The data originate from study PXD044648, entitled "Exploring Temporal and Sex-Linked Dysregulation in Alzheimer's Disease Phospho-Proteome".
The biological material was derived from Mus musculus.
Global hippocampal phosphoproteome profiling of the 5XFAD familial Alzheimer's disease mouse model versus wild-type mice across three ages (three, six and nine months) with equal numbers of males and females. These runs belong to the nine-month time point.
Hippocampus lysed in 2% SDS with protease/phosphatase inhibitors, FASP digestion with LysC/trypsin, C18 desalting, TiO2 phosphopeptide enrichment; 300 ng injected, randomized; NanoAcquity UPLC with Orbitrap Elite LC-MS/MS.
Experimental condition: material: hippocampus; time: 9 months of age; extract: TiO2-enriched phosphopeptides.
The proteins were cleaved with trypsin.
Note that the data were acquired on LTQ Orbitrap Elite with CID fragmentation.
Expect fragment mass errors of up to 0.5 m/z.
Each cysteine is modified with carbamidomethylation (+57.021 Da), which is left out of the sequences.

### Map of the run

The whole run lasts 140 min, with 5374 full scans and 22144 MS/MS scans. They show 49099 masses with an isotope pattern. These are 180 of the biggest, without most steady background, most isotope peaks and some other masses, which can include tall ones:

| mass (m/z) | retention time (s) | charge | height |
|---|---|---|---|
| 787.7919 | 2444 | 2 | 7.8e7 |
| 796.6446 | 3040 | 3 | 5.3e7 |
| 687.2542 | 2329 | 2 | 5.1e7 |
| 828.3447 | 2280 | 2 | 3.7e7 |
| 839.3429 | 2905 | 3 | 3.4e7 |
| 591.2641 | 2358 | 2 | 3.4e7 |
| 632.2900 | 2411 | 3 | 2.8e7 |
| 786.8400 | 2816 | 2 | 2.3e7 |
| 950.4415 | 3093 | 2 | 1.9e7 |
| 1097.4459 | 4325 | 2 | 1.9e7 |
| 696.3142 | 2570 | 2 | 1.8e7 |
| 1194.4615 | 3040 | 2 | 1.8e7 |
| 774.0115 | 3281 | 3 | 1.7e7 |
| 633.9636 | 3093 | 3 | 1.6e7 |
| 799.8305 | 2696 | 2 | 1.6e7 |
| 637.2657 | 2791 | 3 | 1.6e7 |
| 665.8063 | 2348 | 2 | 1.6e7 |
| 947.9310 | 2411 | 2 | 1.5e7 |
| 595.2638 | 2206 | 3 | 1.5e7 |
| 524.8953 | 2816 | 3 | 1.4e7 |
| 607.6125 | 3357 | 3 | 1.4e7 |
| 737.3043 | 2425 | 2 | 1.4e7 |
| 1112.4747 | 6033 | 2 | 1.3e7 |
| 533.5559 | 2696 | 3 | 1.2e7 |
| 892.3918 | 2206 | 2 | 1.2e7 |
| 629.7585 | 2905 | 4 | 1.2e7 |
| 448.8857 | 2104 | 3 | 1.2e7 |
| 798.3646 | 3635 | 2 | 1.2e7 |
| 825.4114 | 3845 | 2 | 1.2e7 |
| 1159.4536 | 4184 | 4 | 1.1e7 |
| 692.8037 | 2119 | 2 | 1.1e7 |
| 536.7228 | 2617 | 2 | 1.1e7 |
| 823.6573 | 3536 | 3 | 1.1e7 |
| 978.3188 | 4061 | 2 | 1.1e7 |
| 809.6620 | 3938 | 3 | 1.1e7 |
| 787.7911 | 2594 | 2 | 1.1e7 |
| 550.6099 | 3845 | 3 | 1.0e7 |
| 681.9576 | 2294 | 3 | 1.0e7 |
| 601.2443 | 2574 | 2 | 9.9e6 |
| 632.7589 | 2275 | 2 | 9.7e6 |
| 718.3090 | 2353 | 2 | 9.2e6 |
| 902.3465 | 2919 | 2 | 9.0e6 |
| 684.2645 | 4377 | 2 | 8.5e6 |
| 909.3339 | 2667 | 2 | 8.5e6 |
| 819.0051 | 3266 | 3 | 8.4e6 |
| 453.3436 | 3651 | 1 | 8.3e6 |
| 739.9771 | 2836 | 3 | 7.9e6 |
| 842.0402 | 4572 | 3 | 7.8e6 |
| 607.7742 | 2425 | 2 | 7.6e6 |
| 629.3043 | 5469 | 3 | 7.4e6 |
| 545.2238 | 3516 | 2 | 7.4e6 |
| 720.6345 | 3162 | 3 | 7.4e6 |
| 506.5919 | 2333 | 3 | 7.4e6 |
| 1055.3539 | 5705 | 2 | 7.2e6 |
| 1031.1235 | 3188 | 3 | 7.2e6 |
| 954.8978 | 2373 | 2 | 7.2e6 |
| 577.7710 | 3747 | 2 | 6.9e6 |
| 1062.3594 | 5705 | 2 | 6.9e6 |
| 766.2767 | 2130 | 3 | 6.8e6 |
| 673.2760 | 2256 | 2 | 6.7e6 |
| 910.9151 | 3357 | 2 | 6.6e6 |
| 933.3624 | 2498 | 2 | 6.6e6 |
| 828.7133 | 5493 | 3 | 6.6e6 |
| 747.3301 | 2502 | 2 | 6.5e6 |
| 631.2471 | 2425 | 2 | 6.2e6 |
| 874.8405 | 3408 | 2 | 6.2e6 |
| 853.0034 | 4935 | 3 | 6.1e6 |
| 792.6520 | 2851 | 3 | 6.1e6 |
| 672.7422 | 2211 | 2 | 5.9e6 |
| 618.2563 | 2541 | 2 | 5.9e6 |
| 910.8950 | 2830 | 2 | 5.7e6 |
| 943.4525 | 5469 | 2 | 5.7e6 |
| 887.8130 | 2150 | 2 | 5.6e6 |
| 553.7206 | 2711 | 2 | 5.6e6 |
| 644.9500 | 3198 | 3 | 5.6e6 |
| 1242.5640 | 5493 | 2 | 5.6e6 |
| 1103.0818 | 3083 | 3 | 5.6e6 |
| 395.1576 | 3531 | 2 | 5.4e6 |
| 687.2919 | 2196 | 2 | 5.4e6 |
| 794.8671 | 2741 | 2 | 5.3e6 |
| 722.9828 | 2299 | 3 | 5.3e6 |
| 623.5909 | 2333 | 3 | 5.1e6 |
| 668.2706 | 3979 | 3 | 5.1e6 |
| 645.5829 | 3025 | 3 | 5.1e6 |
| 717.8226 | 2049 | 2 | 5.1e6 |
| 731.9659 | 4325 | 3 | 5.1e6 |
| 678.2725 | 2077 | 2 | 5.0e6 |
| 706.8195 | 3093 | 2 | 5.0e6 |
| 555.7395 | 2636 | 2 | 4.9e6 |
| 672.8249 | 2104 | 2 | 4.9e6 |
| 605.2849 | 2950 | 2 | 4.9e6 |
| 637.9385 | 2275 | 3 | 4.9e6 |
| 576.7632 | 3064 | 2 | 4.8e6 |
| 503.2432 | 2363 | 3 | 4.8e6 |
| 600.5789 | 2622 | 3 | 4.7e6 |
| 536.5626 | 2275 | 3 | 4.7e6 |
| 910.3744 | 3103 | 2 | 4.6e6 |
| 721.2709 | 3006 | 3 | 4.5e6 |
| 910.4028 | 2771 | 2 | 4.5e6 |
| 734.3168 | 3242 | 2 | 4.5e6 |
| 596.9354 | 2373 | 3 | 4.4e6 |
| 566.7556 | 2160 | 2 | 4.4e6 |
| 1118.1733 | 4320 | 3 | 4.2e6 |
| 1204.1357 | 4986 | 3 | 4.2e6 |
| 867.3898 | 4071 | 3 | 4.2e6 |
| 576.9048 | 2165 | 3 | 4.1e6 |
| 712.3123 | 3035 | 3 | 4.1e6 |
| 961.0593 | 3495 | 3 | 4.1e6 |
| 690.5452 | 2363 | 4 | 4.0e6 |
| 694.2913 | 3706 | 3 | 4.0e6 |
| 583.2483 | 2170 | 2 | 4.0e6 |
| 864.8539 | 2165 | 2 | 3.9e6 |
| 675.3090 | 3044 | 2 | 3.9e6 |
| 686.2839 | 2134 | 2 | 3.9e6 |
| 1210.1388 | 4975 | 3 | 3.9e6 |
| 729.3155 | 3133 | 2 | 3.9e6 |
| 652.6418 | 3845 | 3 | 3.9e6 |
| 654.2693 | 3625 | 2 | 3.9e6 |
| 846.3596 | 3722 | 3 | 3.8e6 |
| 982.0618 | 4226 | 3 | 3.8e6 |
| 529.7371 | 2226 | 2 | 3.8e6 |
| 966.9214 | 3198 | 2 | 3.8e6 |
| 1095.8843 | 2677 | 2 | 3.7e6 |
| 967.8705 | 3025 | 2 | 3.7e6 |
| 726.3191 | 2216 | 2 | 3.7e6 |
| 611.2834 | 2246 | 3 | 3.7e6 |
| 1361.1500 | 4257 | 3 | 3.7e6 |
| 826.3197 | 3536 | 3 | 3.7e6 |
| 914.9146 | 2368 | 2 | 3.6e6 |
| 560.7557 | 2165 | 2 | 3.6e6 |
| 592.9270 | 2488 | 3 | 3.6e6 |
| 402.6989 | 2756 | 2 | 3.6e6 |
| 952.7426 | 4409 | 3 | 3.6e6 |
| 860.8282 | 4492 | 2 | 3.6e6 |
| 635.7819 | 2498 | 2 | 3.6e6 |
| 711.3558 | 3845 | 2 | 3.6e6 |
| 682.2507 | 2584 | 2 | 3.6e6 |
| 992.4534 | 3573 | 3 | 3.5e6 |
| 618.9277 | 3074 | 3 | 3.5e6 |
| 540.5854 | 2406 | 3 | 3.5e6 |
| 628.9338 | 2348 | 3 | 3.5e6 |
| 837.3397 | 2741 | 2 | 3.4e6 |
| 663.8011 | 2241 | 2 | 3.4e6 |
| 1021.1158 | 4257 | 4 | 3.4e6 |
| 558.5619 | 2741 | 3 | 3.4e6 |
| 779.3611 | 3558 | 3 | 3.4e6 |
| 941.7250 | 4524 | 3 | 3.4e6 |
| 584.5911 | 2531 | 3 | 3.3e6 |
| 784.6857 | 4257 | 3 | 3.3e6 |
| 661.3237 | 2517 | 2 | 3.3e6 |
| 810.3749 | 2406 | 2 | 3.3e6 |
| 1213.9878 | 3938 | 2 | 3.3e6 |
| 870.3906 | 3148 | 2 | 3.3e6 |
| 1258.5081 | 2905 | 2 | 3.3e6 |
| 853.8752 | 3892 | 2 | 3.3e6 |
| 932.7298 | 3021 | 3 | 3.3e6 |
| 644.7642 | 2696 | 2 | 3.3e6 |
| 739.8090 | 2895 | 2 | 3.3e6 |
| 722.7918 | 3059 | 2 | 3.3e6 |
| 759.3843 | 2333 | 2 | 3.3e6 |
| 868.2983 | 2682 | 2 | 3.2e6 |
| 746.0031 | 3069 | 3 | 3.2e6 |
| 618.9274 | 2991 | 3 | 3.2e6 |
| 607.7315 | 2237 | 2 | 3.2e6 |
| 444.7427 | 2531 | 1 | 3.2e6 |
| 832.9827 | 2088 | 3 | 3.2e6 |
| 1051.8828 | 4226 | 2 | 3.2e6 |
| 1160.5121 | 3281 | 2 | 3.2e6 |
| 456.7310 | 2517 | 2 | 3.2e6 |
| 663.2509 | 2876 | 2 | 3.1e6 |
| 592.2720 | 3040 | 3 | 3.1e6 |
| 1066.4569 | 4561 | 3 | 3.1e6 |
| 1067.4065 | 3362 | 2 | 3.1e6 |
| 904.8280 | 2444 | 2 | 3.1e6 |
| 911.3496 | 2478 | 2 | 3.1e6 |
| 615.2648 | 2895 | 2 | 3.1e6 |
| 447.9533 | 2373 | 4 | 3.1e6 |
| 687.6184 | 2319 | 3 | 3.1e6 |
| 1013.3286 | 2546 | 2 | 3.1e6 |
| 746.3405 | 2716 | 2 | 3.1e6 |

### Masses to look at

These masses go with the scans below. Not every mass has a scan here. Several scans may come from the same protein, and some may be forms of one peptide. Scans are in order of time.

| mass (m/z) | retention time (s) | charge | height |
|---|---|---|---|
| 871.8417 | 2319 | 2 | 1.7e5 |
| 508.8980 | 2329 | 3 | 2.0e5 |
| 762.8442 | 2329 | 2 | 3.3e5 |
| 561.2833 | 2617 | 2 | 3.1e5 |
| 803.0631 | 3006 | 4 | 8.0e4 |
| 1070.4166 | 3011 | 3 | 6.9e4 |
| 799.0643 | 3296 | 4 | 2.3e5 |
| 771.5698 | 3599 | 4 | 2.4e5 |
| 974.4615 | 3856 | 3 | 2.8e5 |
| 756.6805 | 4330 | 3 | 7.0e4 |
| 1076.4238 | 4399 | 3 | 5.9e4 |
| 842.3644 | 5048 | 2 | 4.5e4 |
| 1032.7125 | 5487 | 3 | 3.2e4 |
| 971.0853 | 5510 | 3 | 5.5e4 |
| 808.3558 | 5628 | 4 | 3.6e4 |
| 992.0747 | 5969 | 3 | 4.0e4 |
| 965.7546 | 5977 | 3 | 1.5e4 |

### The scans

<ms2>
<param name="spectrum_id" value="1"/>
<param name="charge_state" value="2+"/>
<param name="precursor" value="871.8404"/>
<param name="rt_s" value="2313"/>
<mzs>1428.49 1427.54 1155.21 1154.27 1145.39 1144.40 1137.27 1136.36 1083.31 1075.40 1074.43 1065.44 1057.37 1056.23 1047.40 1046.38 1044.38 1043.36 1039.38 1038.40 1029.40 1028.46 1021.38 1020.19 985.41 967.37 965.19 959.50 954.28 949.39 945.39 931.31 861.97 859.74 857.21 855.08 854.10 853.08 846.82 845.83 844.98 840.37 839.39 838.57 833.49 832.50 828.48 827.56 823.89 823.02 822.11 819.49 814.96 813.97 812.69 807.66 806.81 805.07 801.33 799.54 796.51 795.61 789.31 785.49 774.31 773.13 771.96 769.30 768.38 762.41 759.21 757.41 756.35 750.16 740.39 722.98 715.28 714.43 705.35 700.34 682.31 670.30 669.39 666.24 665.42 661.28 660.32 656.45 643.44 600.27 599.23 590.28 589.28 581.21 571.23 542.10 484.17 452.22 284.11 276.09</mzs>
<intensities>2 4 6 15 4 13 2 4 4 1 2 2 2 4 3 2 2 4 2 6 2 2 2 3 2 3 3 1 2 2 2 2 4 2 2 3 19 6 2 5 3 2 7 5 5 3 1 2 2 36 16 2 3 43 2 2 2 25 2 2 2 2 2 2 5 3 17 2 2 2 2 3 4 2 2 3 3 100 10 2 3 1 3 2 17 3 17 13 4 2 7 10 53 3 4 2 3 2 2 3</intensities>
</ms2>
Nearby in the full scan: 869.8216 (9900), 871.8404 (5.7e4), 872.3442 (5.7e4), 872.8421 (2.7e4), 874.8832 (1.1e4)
Top candidate: EADPGETS(ph)SEAPSETR
Conf.: 65%
Other candidates: EADPGETSS(ph)EAPSETR (35%)
Localization is not certain.
Identified fragments (best match):
276.09,y2
589.28,y5
660.32,y6
789.31,y7
1043.36,y9
1144.40,y10
1427.54,y13
714.43,y13^2
771.96,y14^2
599.23,b6
700.34,b7
954.28,b9
1083.31,b10
1154.27,b11
945.39,y9-98
1046.38,y10-98
665.42,y13-98^2
705.35,y13-18^2
581.21,b6-18
682.31,b7-18
769.30,b8-98
985.41,b10-98
1065.44,b10-18
1136.36,b11-18
823.02,precursor-98^2
590.28,y5 isotope
600.27,b6 isotope
661.28,y6 isotope
1044.38,y9 isotope
1137.27,b11-18 isotope
1145.39,y10 isotope
1155.21,b11 isotope
1428.49,y13 isotope

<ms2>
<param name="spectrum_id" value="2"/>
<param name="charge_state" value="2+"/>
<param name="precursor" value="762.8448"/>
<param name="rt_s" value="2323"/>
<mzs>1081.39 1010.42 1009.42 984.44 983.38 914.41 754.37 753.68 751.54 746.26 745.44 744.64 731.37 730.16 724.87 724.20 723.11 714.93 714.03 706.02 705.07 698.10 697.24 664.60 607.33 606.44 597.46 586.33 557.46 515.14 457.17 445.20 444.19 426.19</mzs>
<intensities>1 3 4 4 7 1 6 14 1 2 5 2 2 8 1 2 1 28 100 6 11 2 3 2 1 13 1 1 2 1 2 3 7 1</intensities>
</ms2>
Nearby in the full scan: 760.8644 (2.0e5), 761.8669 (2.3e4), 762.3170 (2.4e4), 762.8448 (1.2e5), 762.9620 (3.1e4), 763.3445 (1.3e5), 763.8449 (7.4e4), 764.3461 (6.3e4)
Top candidate: ARNDESQLS(ph)PATR
Conf.: 90%
Identified fragments:
444.19,y4
724.20,y6
457.17,b4
914.41,b8
1081.39,b9
754.37,y7-98
983.38,b9-98
714.03,precursor-98^2
753.68,precursor-18^2
445.20,y4 isotope
984.44,b9-98 isotope

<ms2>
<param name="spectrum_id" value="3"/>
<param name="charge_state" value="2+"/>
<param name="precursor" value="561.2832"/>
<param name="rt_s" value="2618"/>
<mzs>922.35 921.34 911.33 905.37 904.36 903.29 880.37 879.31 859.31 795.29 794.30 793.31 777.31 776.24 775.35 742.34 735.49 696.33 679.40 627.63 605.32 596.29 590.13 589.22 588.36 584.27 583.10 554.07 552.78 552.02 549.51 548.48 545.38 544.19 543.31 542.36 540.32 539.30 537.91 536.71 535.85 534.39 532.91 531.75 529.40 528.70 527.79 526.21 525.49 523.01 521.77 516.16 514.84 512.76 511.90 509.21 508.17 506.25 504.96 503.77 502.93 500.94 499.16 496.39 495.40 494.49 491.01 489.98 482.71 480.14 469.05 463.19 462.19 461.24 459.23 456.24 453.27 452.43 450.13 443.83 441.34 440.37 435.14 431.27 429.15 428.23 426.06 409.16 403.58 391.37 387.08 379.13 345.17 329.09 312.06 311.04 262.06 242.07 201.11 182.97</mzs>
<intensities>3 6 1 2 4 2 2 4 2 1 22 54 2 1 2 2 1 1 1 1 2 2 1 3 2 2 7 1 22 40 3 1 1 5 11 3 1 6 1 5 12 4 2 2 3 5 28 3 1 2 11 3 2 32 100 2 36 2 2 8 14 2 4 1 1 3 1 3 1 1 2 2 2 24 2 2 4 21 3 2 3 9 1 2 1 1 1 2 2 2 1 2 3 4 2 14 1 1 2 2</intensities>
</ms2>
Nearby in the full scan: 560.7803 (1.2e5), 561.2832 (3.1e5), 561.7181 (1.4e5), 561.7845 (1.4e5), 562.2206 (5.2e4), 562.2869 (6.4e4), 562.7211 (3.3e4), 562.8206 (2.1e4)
Top candidate: VTQPLGT(ph)PTK
Conf.: 98%
Identified fragments:
345.17,y3
526.21,y4
583.10,y5
793.31,y7
921.34,y8
461.24,y8^2
329.09,b3
539.30,b5
508.17,y4-18
904.36,y8-17
452.43,y8-18^2
502.93,y9-18^2
182.97,b2-18
311.04,b3-18
409.16,b4-17
552.02,precursor-18^2
509.21,y4-18 isotope
540.32,b5 isotope
584.27,y5 isotope
794.30,y7 isotope
905.37,y8-17 isotope
922.35,y8 isotope

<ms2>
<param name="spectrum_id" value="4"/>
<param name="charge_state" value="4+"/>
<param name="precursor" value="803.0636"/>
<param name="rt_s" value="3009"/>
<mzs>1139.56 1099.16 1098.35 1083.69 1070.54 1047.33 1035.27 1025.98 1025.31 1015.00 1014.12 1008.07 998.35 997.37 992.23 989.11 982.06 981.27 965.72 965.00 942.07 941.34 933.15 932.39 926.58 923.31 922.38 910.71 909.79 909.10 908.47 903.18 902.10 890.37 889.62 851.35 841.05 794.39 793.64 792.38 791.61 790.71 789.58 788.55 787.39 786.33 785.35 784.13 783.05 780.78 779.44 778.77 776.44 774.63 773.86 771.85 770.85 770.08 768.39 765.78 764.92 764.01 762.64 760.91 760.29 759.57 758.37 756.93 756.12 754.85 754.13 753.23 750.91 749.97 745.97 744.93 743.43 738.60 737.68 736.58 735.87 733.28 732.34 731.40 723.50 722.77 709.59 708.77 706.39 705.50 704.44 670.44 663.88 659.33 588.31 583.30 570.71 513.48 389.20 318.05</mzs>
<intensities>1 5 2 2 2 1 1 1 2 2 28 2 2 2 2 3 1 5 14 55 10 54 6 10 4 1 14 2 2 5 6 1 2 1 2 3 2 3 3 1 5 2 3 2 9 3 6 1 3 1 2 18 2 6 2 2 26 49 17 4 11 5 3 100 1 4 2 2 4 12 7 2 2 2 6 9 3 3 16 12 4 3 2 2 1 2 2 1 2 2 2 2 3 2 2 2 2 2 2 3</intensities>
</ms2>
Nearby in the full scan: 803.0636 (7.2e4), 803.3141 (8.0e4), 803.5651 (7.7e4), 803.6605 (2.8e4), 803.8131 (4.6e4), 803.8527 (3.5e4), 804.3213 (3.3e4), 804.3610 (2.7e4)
Top candidate: GLM(ox)AGGRPEGQYS(ph)EDEDT(ph)DTEEYREAK
Conf.: 70%
Other candidates: GLM(ox)AGGRPEGQY(ph)S(ph)EDEDTDTEEYREAK (10%); GLM(ox)AGGRPEGQY(ph)SEDEDT(ph)DTEEYREAK (5%); GLM(ox)AGGRPEGQYS(ph)EDEDTDT(ph)EEYREAK (5%)
Localization is not certain.
Identified fragments (best match):
941.34,y23^3
965.00,y24^3
1014.12,y25^3
318.05,b3
932.39,y24-98^3
773.86,b15-98^2
965.72,b25-98^3
922.38,y22^3 or b24-98^3
778.77,precursor-98^4

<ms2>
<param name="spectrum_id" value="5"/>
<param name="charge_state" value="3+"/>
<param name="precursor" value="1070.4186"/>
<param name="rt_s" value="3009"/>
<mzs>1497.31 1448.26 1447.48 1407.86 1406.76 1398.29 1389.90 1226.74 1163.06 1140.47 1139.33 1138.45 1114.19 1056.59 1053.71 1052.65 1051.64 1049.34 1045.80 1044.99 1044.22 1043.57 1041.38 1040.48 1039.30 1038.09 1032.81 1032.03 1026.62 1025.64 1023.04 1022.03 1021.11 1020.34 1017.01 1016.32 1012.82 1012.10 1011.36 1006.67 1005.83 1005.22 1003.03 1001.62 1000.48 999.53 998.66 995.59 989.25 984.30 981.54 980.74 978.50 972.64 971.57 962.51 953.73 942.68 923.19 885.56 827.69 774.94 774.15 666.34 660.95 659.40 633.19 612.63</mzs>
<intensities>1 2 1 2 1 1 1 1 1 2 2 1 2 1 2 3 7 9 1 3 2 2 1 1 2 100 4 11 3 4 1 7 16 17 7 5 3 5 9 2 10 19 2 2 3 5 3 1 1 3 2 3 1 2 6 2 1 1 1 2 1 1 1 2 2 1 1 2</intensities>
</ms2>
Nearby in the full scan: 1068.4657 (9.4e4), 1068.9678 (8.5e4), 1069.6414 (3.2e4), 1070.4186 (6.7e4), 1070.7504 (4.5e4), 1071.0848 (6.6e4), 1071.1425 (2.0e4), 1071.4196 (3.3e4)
Top candidate: GLM(ox)AGGRPEGQYS(ph)EDEDT(ph)DTEEYREAK
Conf.: 60%
Other candidates: GLM(ox)AGGRPEGQY(ph)S(ph)EDEDTDTEEYREAK (10%); GLM(ox)AGGRPEGQY(ph)SEDEDT(ph)DTEEYREAK (5%); GLM(ox)AGGRPEGQYS(ph)EDEDTDT(ph)EEYREAK (5%)
Localization is not certain.
Identified fragments (best match):
1025.64,y8
1051.64,y26^3
1044.22,b19-98^2
1038.09,precursor-98^3
1026.62,y8 isotope

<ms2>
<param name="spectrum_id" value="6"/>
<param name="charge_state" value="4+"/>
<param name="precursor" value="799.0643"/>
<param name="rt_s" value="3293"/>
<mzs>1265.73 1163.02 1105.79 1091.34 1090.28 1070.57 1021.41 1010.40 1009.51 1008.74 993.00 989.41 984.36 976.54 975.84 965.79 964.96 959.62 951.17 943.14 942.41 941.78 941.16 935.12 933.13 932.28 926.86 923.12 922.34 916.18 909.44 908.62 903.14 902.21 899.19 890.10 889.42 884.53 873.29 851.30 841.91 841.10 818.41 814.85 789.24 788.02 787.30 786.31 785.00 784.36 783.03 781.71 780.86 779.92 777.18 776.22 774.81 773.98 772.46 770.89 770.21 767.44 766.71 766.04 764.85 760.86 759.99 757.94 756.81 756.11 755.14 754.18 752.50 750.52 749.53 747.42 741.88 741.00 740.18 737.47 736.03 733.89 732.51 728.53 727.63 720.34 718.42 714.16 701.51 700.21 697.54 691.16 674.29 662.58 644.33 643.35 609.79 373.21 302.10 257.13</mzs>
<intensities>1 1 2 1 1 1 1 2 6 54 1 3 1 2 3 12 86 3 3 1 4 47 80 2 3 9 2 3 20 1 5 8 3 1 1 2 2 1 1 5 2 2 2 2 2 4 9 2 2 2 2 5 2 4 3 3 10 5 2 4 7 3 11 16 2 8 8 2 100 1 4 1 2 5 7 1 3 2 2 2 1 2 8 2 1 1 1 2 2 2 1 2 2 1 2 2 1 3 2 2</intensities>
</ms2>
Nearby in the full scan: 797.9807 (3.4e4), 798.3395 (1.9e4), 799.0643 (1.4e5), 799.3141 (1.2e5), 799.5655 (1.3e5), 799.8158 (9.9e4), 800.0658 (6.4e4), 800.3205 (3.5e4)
Top candidate: GLMAGGRPEGQYS(ph)EDEDTDT(ph)EEYREAK
Conf.: 35%
Other candidates: GLMAGGRPEGQYS(ph)EDEDT(ph)DTEEYREAK (25%); GLMAGGRPEGQYS(ph)EDEDTDTEEY(ph)REAK (10%); GLMAGGRPEGQYSEDEDT(ph)DT(ph)EEYREAK (5%)
Localization is not certain.
Identified fragments (best match):
756.81,y17^3
922.34,y22^3
941.16,y23^3
964.96,y24^3
1008.74,y25^3
373.21,b4
643.35,b7
932.28,y24-98^3
766.04,b15-98^2
908.62,y23-98^3 or b10-18
774.81,precursor-98^4

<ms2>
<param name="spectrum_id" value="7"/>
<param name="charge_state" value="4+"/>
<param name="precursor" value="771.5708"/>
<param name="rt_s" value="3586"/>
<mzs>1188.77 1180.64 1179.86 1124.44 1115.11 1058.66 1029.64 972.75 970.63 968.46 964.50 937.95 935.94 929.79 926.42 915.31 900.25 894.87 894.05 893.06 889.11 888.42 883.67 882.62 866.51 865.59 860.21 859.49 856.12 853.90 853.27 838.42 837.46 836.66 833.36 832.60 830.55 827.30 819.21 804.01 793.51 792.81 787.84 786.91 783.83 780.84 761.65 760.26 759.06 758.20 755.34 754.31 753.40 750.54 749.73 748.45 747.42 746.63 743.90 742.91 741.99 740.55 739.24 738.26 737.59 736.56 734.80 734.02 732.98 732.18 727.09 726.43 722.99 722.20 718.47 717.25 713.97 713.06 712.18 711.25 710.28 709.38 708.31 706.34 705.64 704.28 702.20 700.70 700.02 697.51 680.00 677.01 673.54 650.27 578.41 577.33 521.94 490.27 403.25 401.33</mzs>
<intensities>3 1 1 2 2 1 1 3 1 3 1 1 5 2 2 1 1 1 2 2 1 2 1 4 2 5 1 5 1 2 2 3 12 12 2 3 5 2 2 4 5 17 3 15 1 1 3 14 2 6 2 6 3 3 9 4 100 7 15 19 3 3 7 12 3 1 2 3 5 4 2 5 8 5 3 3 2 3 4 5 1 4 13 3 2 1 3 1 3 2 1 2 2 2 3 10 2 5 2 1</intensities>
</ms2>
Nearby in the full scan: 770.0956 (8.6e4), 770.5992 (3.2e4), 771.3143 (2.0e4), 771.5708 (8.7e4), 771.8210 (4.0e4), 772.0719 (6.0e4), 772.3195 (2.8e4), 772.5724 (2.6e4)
Top candidate: T(ph)PEGRAS(ph)PALGSGHHDGSGDSLEMSSLDR
Conf.: 80%
Other candidates: TPEGRAS(ph)PALGS(ph)GHHDGSGDSLEMSSLDR (5%)
Localization is not certain.
Identified fragments (best match):
403.25,y3
490.27,y4
577.33,y5
708.31,y6
837.46,y7
749.73,b22^3
792.81,b23^3
836.66,b24^3
760.26,b23-98^3
747.42,precursor-98^4
578.41,y5 isotope
709.38,y6 isotope
838.42,y7 isotope

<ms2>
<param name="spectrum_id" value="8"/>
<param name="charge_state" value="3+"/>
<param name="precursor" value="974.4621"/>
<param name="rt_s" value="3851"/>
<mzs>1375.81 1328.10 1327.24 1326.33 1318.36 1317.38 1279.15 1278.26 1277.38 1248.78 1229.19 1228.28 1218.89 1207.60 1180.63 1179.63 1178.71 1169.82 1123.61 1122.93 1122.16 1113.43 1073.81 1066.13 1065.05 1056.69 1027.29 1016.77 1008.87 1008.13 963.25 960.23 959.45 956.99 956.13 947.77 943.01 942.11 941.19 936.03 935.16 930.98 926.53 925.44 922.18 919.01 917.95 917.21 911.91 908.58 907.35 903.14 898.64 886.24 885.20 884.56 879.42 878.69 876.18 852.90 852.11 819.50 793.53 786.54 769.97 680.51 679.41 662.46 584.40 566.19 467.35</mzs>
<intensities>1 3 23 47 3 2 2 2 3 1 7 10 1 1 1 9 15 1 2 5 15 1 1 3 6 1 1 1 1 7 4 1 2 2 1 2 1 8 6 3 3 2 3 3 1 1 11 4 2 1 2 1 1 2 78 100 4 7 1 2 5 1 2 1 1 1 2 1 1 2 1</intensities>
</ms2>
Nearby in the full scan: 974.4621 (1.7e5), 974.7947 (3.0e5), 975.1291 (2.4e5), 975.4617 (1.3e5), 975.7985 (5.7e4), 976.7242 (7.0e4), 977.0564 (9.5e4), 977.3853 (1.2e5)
Top candidate: GNVPVVLNNPYSENEQS(ph)PASGKQSPTK
Conf.: 35%
Other candidates: GNVPVVLNNPYSENEQSPASGKQS(ph)PTK (35%); GNVPVVLNNPY(ph)SENEQSPASGKQSPTK (5%); GNVPVVLNNPYSENEQSPAS(ph)GKQSPTK (5%)
Localization is not certain.
Identified fragments (best match):
1008.13,y18^2
1065.05,y19^2
1122.16,y20^2
1178.71,y21^2
1228.28,y22^2
1326.33,y24^2
884.56,y24^3
679.41,b7

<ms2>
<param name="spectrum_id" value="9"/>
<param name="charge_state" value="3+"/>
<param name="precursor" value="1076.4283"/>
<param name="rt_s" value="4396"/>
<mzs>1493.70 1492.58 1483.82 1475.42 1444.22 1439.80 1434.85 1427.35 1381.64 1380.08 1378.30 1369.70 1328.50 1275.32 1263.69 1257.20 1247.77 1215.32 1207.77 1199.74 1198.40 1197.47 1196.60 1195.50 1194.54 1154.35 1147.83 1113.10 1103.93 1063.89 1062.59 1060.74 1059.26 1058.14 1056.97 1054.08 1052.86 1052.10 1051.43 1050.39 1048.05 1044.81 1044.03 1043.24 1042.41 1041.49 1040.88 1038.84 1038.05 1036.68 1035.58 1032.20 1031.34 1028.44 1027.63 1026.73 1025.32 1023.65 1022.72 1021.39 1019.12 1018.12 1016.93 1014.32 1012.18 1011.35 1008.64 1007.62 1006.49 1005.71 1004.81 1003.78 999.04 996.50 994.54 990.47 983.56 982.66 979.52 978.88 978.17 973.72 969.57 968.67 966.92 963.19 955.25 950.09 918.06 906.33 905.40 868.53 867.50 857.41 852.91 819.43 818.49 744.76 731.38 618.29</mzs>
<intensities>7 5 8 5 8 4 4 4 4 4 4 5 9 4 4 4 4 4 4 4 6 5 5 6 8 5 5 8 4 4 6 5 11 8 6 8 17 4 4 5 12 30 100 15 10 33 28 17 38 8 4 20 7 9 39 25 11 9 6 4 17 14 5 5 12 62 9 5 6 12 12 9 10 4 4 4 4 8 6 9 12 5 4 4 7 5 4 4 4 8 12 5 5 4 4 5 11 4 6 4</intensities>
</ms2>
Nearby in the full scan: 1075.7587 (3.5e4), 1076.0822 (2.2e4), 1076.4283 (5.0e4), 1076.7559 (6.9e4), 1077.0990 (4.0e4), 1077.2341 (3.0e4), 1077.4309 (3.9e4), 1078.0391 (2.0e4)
Top candidate: not identified

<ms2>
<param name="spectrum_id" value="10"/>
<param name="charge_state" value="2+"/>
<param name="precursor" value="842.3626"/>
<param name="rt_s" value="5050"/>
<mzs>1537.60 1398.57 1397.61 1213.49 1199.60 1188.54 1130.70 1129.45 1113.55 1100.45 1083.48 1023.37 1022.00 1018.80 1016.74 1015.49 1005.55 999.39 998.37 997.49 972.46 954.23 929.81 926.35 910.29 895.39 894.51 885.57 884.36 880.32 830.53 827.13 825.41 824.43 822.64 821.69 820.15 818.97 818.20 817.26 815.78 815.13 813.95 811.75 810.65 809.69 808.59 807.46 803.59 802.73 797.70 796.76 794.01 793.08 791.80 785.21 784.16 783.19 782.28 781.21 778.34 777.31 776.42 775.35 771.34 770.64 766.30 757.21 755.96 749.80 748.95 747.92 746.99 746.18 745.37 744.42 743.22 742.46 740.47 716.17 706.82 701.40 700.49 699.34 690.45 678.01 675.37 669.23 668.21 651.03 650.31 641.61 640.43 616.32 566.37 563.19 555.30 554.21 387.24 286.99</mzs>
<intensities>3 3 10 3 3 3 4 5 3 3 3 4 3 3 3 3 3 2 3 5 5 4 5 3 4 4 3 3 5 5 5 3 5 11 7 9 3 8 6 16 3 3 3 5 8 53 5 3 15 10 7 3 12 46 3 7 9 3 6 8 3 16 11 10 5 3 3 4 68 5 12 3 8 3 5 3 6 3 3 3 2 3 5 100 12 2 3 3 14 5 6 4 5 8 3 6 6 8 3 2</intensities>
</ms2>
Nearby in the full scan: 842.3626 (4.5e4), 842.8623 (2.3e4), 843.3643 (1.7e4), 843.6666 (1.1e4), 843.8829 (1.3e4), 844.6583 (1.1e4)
Top candidate: (ac)-MLPSLQES(ph)LDGDEK
Conf.: 99%
Identified fragments:
563.19,y5
972.46,y8
1100.45,y9
1213.49,y10
1397.61,y12
699.34,y12^2
755.96,y13^2
1537.60,b13
745.37,y7-98
1083.48,y9-17
690.45,y12-18^2
566.37,b5-18
824.43,b7-17
910.29,b8-98
1023.37,b9-98
793.08,precursor-98^2
746.18,y7-98 isotope
1398.57,y12 isotope

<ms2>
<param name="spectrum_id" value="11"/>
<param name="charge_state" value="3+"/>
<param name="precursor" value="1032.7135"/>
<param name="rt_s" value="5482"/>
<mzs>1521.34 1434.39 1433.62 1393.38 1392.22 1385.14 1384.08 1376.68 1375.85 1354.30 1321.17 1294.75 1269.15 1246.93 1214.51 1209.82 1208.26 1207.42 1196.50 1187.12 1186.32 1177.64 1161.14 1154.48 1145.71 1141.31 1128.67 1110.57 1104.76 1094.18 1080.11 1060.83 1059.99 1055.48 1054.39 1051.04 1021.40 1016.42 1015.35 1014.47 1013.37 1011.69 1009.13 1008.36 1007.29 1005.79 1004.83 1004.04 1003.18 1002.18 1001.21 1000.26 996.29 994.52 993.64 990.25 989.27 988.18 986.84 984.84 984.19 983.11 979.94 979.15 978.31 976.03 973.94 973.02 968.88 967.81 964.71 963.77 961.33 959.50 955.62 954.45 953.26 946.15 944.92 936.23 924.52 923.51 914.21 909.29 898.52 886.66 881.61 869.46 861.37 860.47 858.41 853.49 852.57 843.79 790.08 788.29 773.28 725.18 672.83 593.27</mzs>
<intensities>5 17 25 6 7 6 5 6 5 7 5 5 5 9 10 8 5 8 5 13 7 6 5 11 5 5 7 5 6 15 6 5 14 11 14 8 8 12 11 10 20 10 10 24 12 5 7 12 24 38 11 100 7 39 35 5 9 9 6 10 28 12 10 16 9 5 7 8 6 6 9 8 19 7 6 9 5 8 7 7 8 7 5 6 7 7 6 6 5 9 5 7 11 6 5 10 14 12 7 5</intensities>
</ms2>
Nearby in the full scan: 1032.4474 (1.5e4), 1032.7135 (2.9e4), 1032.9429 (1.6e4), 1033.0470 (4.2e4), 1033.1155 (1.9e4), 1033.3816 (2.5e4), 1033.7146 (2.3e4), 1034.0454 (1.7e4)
Top candidate: GHLTSLQDAMCETMEGQLSS(ph)DPDS(ph)DPD
Conf.: 80%
Other candidates: GHLTSLQDAMCETMEGQLS(ph)SDPDS(ph)DPD (15%)
Localization is not certain.
Identified fragments (best match):
725.18,y6
1007.29,y8
1094.18,y9
1207.42,y10
1521.34,y13
923.51,b9
1054.39,b10
1214.51,b11
788.29,b14^2
1002.18,b18^2
1433.62,b25^2
909.29,y8-98
996.29,y9-98
1196.50,b11-18
1080.11,b20-98^2
852.57,b8 or b15^2
1000.26,precursor-98^3
1055.48,b10 isotope
1208.26,y10 isotope

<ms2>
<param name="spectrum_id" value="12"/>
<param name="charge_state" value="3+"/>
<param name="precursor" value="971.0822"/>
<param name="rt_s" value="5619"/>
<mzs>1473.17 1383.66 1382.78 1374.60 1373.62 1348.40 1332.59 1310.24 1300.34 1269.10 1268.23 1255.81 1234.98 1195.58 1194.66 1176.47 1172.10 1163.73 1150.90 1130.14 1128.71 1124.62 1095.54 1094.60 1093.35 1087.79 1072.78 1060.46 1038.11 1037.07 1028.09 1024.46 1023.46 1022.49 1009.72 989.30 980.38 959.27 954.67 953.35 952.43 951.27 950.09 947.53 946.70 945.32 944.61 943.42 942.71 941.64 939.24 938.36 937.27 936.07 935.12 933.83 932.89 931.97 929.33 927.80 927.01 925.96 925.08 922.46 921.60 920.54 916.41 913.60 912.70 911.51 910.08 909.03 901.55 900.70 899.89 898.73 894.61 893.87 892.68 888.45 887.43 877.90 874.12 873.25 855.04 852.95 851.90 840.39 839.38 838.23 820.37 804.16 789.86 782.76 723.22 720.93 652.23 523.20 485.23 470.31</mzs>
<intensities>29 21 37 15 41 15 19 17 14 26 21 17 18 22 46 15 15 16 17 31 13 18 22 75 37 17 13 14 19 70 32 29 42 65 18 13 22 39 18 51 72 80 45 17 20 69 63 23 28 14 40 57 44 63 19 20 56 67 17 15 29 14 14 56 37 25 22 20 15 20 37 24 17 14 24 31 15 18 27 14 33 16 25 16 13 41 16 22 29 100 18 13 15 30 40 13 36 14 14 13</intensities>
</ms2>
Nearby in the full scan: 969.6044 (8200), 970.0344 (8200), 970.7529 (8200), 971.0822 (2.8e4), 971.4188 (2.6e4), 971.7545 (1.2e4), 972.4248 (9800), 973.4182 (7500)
Top candidate: SEPSS(ph)PDHGSSAIEQDLAALDAEM(ox)TQK picked at isotope +1
Conf.: 60%
Other candidates: S(ph)EPSSPDHGSSAIEQDLAALDAEM(ox)TQK picked at isotope +1 (15%); SEPS(ph)SPDHGSSAIEQDLAALDAEM(ox)TQK picked at isotope +1 (15%)
Localization is not certain.
Identified fragments (best match):
523.20,y4
652.23,y5
723.22,y6
838.23,y7
951.27,y8
1022.49,y9
1093.35,y10
789.86,y14^2
1172.10,y22^2
1255.81,y23^2
898.73,y25^3
1332.59,b13
852.95,b16^2
945.32,b18^2
980.38,b19^2
1037.07,b20^2
1094.60,b21^2
1130.14,b22^2
1194.66,b23^2
1268.23,b24^2
1382.78,b26^2
938.36,precursor-98^3
839.38,y7 isotope
1023.46,y9 isotope

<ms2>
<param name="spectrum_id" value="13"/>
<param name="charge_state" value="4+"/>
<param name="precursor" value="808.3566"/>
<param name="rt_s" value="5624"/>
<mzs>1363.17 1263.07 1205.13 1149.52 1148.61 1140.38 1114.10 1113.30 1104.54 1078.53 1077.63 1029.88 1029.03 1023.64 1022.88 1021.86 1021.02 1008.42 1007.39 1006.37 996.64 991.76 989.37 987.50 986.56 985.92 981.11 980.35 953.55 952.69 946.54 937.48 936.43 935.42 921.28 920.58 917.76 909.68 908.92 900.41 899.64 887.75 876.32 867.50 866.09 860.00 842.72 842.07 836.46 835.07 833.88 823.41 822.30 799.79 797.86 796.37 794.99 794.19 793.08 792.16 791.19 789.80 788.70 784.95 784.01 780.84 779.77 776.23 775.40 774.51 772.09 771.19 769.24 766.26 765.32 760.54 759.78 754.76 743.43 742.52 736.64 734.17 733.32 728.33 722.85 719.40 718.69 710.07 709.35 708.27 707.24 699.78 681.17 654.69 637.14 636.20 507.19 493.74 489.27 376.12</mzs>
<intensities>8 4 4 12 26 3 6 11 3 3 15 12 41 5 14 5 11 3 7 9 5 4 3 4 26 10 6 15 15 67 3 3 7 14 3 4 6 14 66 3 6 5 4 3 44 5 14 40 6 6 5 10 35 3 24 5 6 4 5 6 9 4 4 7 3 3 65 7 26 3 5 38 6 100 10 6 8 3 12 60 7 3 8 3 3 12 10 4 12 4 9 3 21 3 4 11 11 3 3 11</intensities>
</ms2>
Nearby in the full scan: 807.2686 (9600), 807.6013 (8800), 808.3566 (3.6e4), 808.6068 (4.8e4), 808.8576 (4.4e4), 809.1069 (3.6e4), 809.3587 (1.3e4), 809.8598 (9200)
Top candidate: KKSEPSS(ph)PDHGSS(ph)AIEQDLAALDAEMTQK
Conf.: 25%
Other candidates: KKSEPSS(ph)PDHGS(ph)SAIEQDLAALDAEMTQK (15%); KKS(ph)EPSSPDHGSS(ph)AIEQDLAALDAEMTQK (10%); KKSEPS(ph)SPDHGSS(ph)AIEQDLAALDAEMTQK (10%)
Localization is not certain.
Identified fragments (best match):
376.12,y3
507.19,y4
636.20,y5
707.24,y6
822.30,y7
935.42,y8
1006.37,y9
921.28,b8
1021.02,b18^2
681.17,b18^3
718.69,b19^3
1113.30,b20^2
742.52,b20^3
1148.61,b21^2
766.26,b21^3
1205.13,b22^2
842.07,b23^3
866.09,b24^3
908.92,b25^3
952.69,b26^3
489.27,y4-18
1077.63,y10 or b19^2
637.14,y5 isotope
708.27,y6 isotope
936.43,y8 isotope

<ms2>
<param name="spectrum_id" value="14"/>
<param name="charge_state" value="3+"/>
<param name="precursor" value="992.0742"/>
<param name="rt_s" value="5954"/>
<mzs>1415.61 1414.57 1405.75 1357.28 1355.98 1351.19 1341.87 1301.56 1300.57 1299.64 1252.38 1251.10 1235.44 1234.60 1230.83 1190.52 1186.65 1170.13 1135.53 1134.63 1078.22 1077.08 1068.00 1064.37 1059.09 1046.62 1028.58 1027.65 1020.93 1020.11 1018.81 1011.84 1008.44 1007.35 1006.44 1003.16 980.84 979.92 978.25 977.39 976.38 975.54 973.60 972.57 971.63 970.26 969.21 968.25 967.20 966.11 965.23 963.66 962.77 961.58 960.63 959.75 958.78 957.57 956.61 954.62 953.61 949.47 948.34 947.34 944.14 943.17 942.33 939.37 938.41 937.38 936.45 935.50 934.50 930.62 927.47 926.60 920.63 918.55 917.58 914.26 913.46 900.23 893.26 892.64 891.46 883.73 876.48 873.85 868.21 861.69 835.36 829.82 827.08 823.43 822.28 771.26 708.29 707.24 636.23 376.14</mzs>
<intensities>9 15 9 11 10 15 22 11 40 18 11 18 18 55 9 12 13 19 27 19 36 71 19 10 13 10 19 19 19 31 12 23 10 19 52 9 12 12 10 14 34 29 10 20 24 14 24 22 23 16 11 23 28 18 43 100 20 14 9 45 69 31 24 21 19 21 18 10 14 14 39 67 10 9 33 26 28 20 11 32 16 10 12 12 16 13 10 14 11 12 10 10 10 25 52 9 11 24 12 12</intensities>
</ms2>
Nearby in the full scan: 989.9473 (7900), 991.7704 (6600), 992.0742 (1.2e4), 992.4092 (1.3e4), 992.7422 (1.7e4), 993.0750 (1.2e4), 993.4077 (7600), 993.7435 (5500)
Top candidate: SEPS(ph)S(ph)PDHGSSAIEQDLAALDAEMTQK
Conf.: 20%
Other candidates: SEPSS(ph)PDHGSS(ph)AIEQDLAALDAEMTQK (20%); S(ph)EPSS(ph)PDHGSSAIEQDLAALDAEMTQK (15%); SEPSS(ph)PDHGS(ph)SAIEQDLAALDAEMTQK (15%)
Localization is not certain.
Identified fragments (best match):
376.14,y3
636.23,y5
707.24,y6
822.28,y7
935.50,y8
1006.44,y9
1190.52,y11
873.85,y16^2
917.58,y17^2
771.26,b14^2
835.36,b15^2
949.47,b17^2
1020.11,b19^2
1077.08,b20^2
1134.63,b21^2
1170.13,b22^2
1234.60,b23^2
1414.57,b26^2
971.63,b19-98^2
1251.10,b24-98^2
959.75,precursor-98^3
708.29,y6 isotope
823.43,y7 isotope
936.45,y8 isotope
1007.35,y9 isotope

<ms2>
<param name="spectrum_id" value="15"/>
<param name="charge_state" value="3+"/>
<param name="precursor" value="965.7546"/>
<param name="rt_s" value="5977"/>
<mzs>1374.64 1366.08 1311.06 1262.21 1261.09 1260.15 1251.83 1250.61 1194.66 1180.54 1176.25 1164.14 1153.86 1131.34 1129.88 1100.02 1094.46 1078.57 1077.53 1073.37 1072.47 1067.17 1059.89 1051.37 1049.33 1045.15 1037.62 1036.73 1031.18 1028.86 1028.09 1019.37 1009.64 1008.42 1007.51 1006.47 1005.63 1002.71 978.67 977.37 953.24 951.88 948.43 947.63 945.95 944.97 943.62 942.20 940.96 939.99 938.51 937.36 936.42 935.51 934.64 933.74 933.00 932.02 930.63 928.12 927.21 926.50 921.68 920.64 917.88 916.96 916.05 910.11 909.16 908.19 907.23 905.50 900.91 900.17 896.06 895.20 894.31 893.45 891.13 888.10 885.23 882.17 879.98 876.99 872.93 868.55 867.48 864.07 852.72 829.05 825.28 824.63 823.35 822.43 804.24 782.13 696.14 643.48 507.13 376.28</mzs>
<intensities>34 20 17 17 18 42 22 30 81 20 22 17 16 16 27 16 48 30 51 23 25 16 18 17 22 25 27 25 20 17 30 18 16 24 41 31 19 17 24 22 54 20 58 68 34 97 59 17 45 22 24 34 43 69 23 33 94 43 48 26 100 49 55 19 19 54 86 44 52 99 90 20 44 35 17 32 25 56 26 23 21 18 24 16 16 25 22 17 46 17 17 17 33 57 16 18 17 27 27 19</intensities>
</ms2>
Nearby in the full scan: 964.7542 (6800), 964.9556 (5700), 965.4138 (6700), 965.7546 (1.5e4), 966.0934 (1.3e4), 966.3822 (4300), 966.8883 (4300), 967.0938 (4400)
Top candidate: SEPSS(ph)PDHGSSAIEQDLAALDAEMTQK picked at isotope +1
Conf.: 45%
Other candidates: S(ph)EPSSPDHGSSAIEQDLAALDAEMTQK picked at isotope +1 (15%); SEPS(ph)SPDHGSSAIEQDLAALDAEMTQK picked at isotope +1 (15%); SEPSSPDHGSS(ph)AIEQDLAALDAEMTQK picked at isotope +1 (10%)
Localization is not certain.
Identified fragments (best match):
376.28,y3
507.13,y4
822.43,y7
935.51,y8
1006.47,y9
1077.53,y10
782.13,y14^2
1164.14,y22^2
852.72,b16^2
944.97,b18^2
1094.46,b21^2
1129.88,b22^2
1194.66,b23^2
1260.15,b24^2
1374.64,b26^2
933.00,precursor-98^3
823.35,y7 isotope
936.42,y8 isotope
1078.57,y10 isotope

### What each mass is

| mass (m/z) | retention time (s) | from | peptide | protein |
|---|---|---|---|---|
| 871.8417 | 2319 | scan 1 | EADPGETS(ph)SEAPSETR (site uncertain) | Plcb1 |
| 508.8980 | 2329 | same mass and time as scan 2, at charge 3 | ARNDESQLS(ph)PATR | Plec |
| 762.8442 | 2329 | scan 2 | ARNDESQLS(ph)PATR | Plec |
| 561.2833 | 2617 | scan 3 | VTQPLGT(ph)PTK | Nos1 |
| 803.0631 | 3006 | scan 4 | GLM(ox)AGGRPEGQYS(ph)EDEDT(ph)DTEEYREAK (site uncertain) | Ric8a |
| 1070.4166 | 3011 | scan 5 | GLM(ox)AGGRPEGQYS(ph)EDEDT(ph)DTEEYREAK (site uncertain) | Ric8a |
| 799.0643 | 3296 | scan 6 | GLMAGGRPEGQYS(ph)EDEDTDT(ph)EEYREAK (only a guess) | Ric8a, if the peptide is right |
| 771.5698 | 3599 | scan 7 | T(ph)PEGRAS(ph)PALGSGHHDGSGDSLEMSSLDR (site uncertain) | Tomm70 |
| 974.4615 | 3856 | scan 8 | GNVPVVLNNPYSENEQS(ph)PASGKQSPTK (site uncertain) | Nos1 |
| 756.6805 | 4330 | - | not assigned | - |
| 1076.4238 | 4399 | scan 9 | not assigned | - |
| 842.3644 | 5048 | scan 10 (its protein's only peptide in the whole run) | (ac)-MLPSLQES(ph)LDGDEK | Protein Njmu-R1 (Q9CYI0) (rests on one peptide) |
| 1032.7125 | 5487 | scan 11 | GHLTSLQDAMCETMEGQLSS(ph)DPDS(ph)DPD (site uncertain) | Ric8a |
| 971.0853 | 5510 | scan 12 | SEPSS(ph)PDHGSSAIEQDLAALDAEM(ox)TQK picked at isotope +1 (site uncertain) | Plcb1 |
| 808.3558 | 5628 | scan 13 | KKSEPSS(ph)PDHGSS(ph)AIEQDLAALDAEMTQK (only a guess) | Plcb1, if the peptide is right |
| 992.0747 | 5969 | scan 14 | SEPS(ph)S(ph)PDHGSSAIEQDLAALDAEMTQK (only a guess) | Plcb1, if the peptide is right |
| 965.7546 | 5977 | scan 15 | SEPSS(ph)PDHGSSAIEQDLAALDAEMTQK picked at isotope +1 (site uncertain) | Plcb1 |

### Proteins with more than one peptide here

- Scans 1, 12 and 15: 2 peptides of 1-phosphatidylinositol 4,5-bisphosphate phosphodiesterase beta-1 (Plcb1, Q9Z1B3). These scans cover residues 841-856 and 978-1004 of its 1216 residues. Scans 13 and 14 may belong here too.
- Scans 3 and 8: 2 peptides of Nitric oxide synthase 1 (Nos1, Q9Z0J4). These scans cover residues 122-131 and 264-290 of its 1429 residues.
- Scans 4, 5 and 11: 2 peptides of Chaperone Ric-8A (Ric8a, Q3TIR3). These scans cover residues 423-449 and 504-530 of its 530 residues. Scan 6 may belong here too.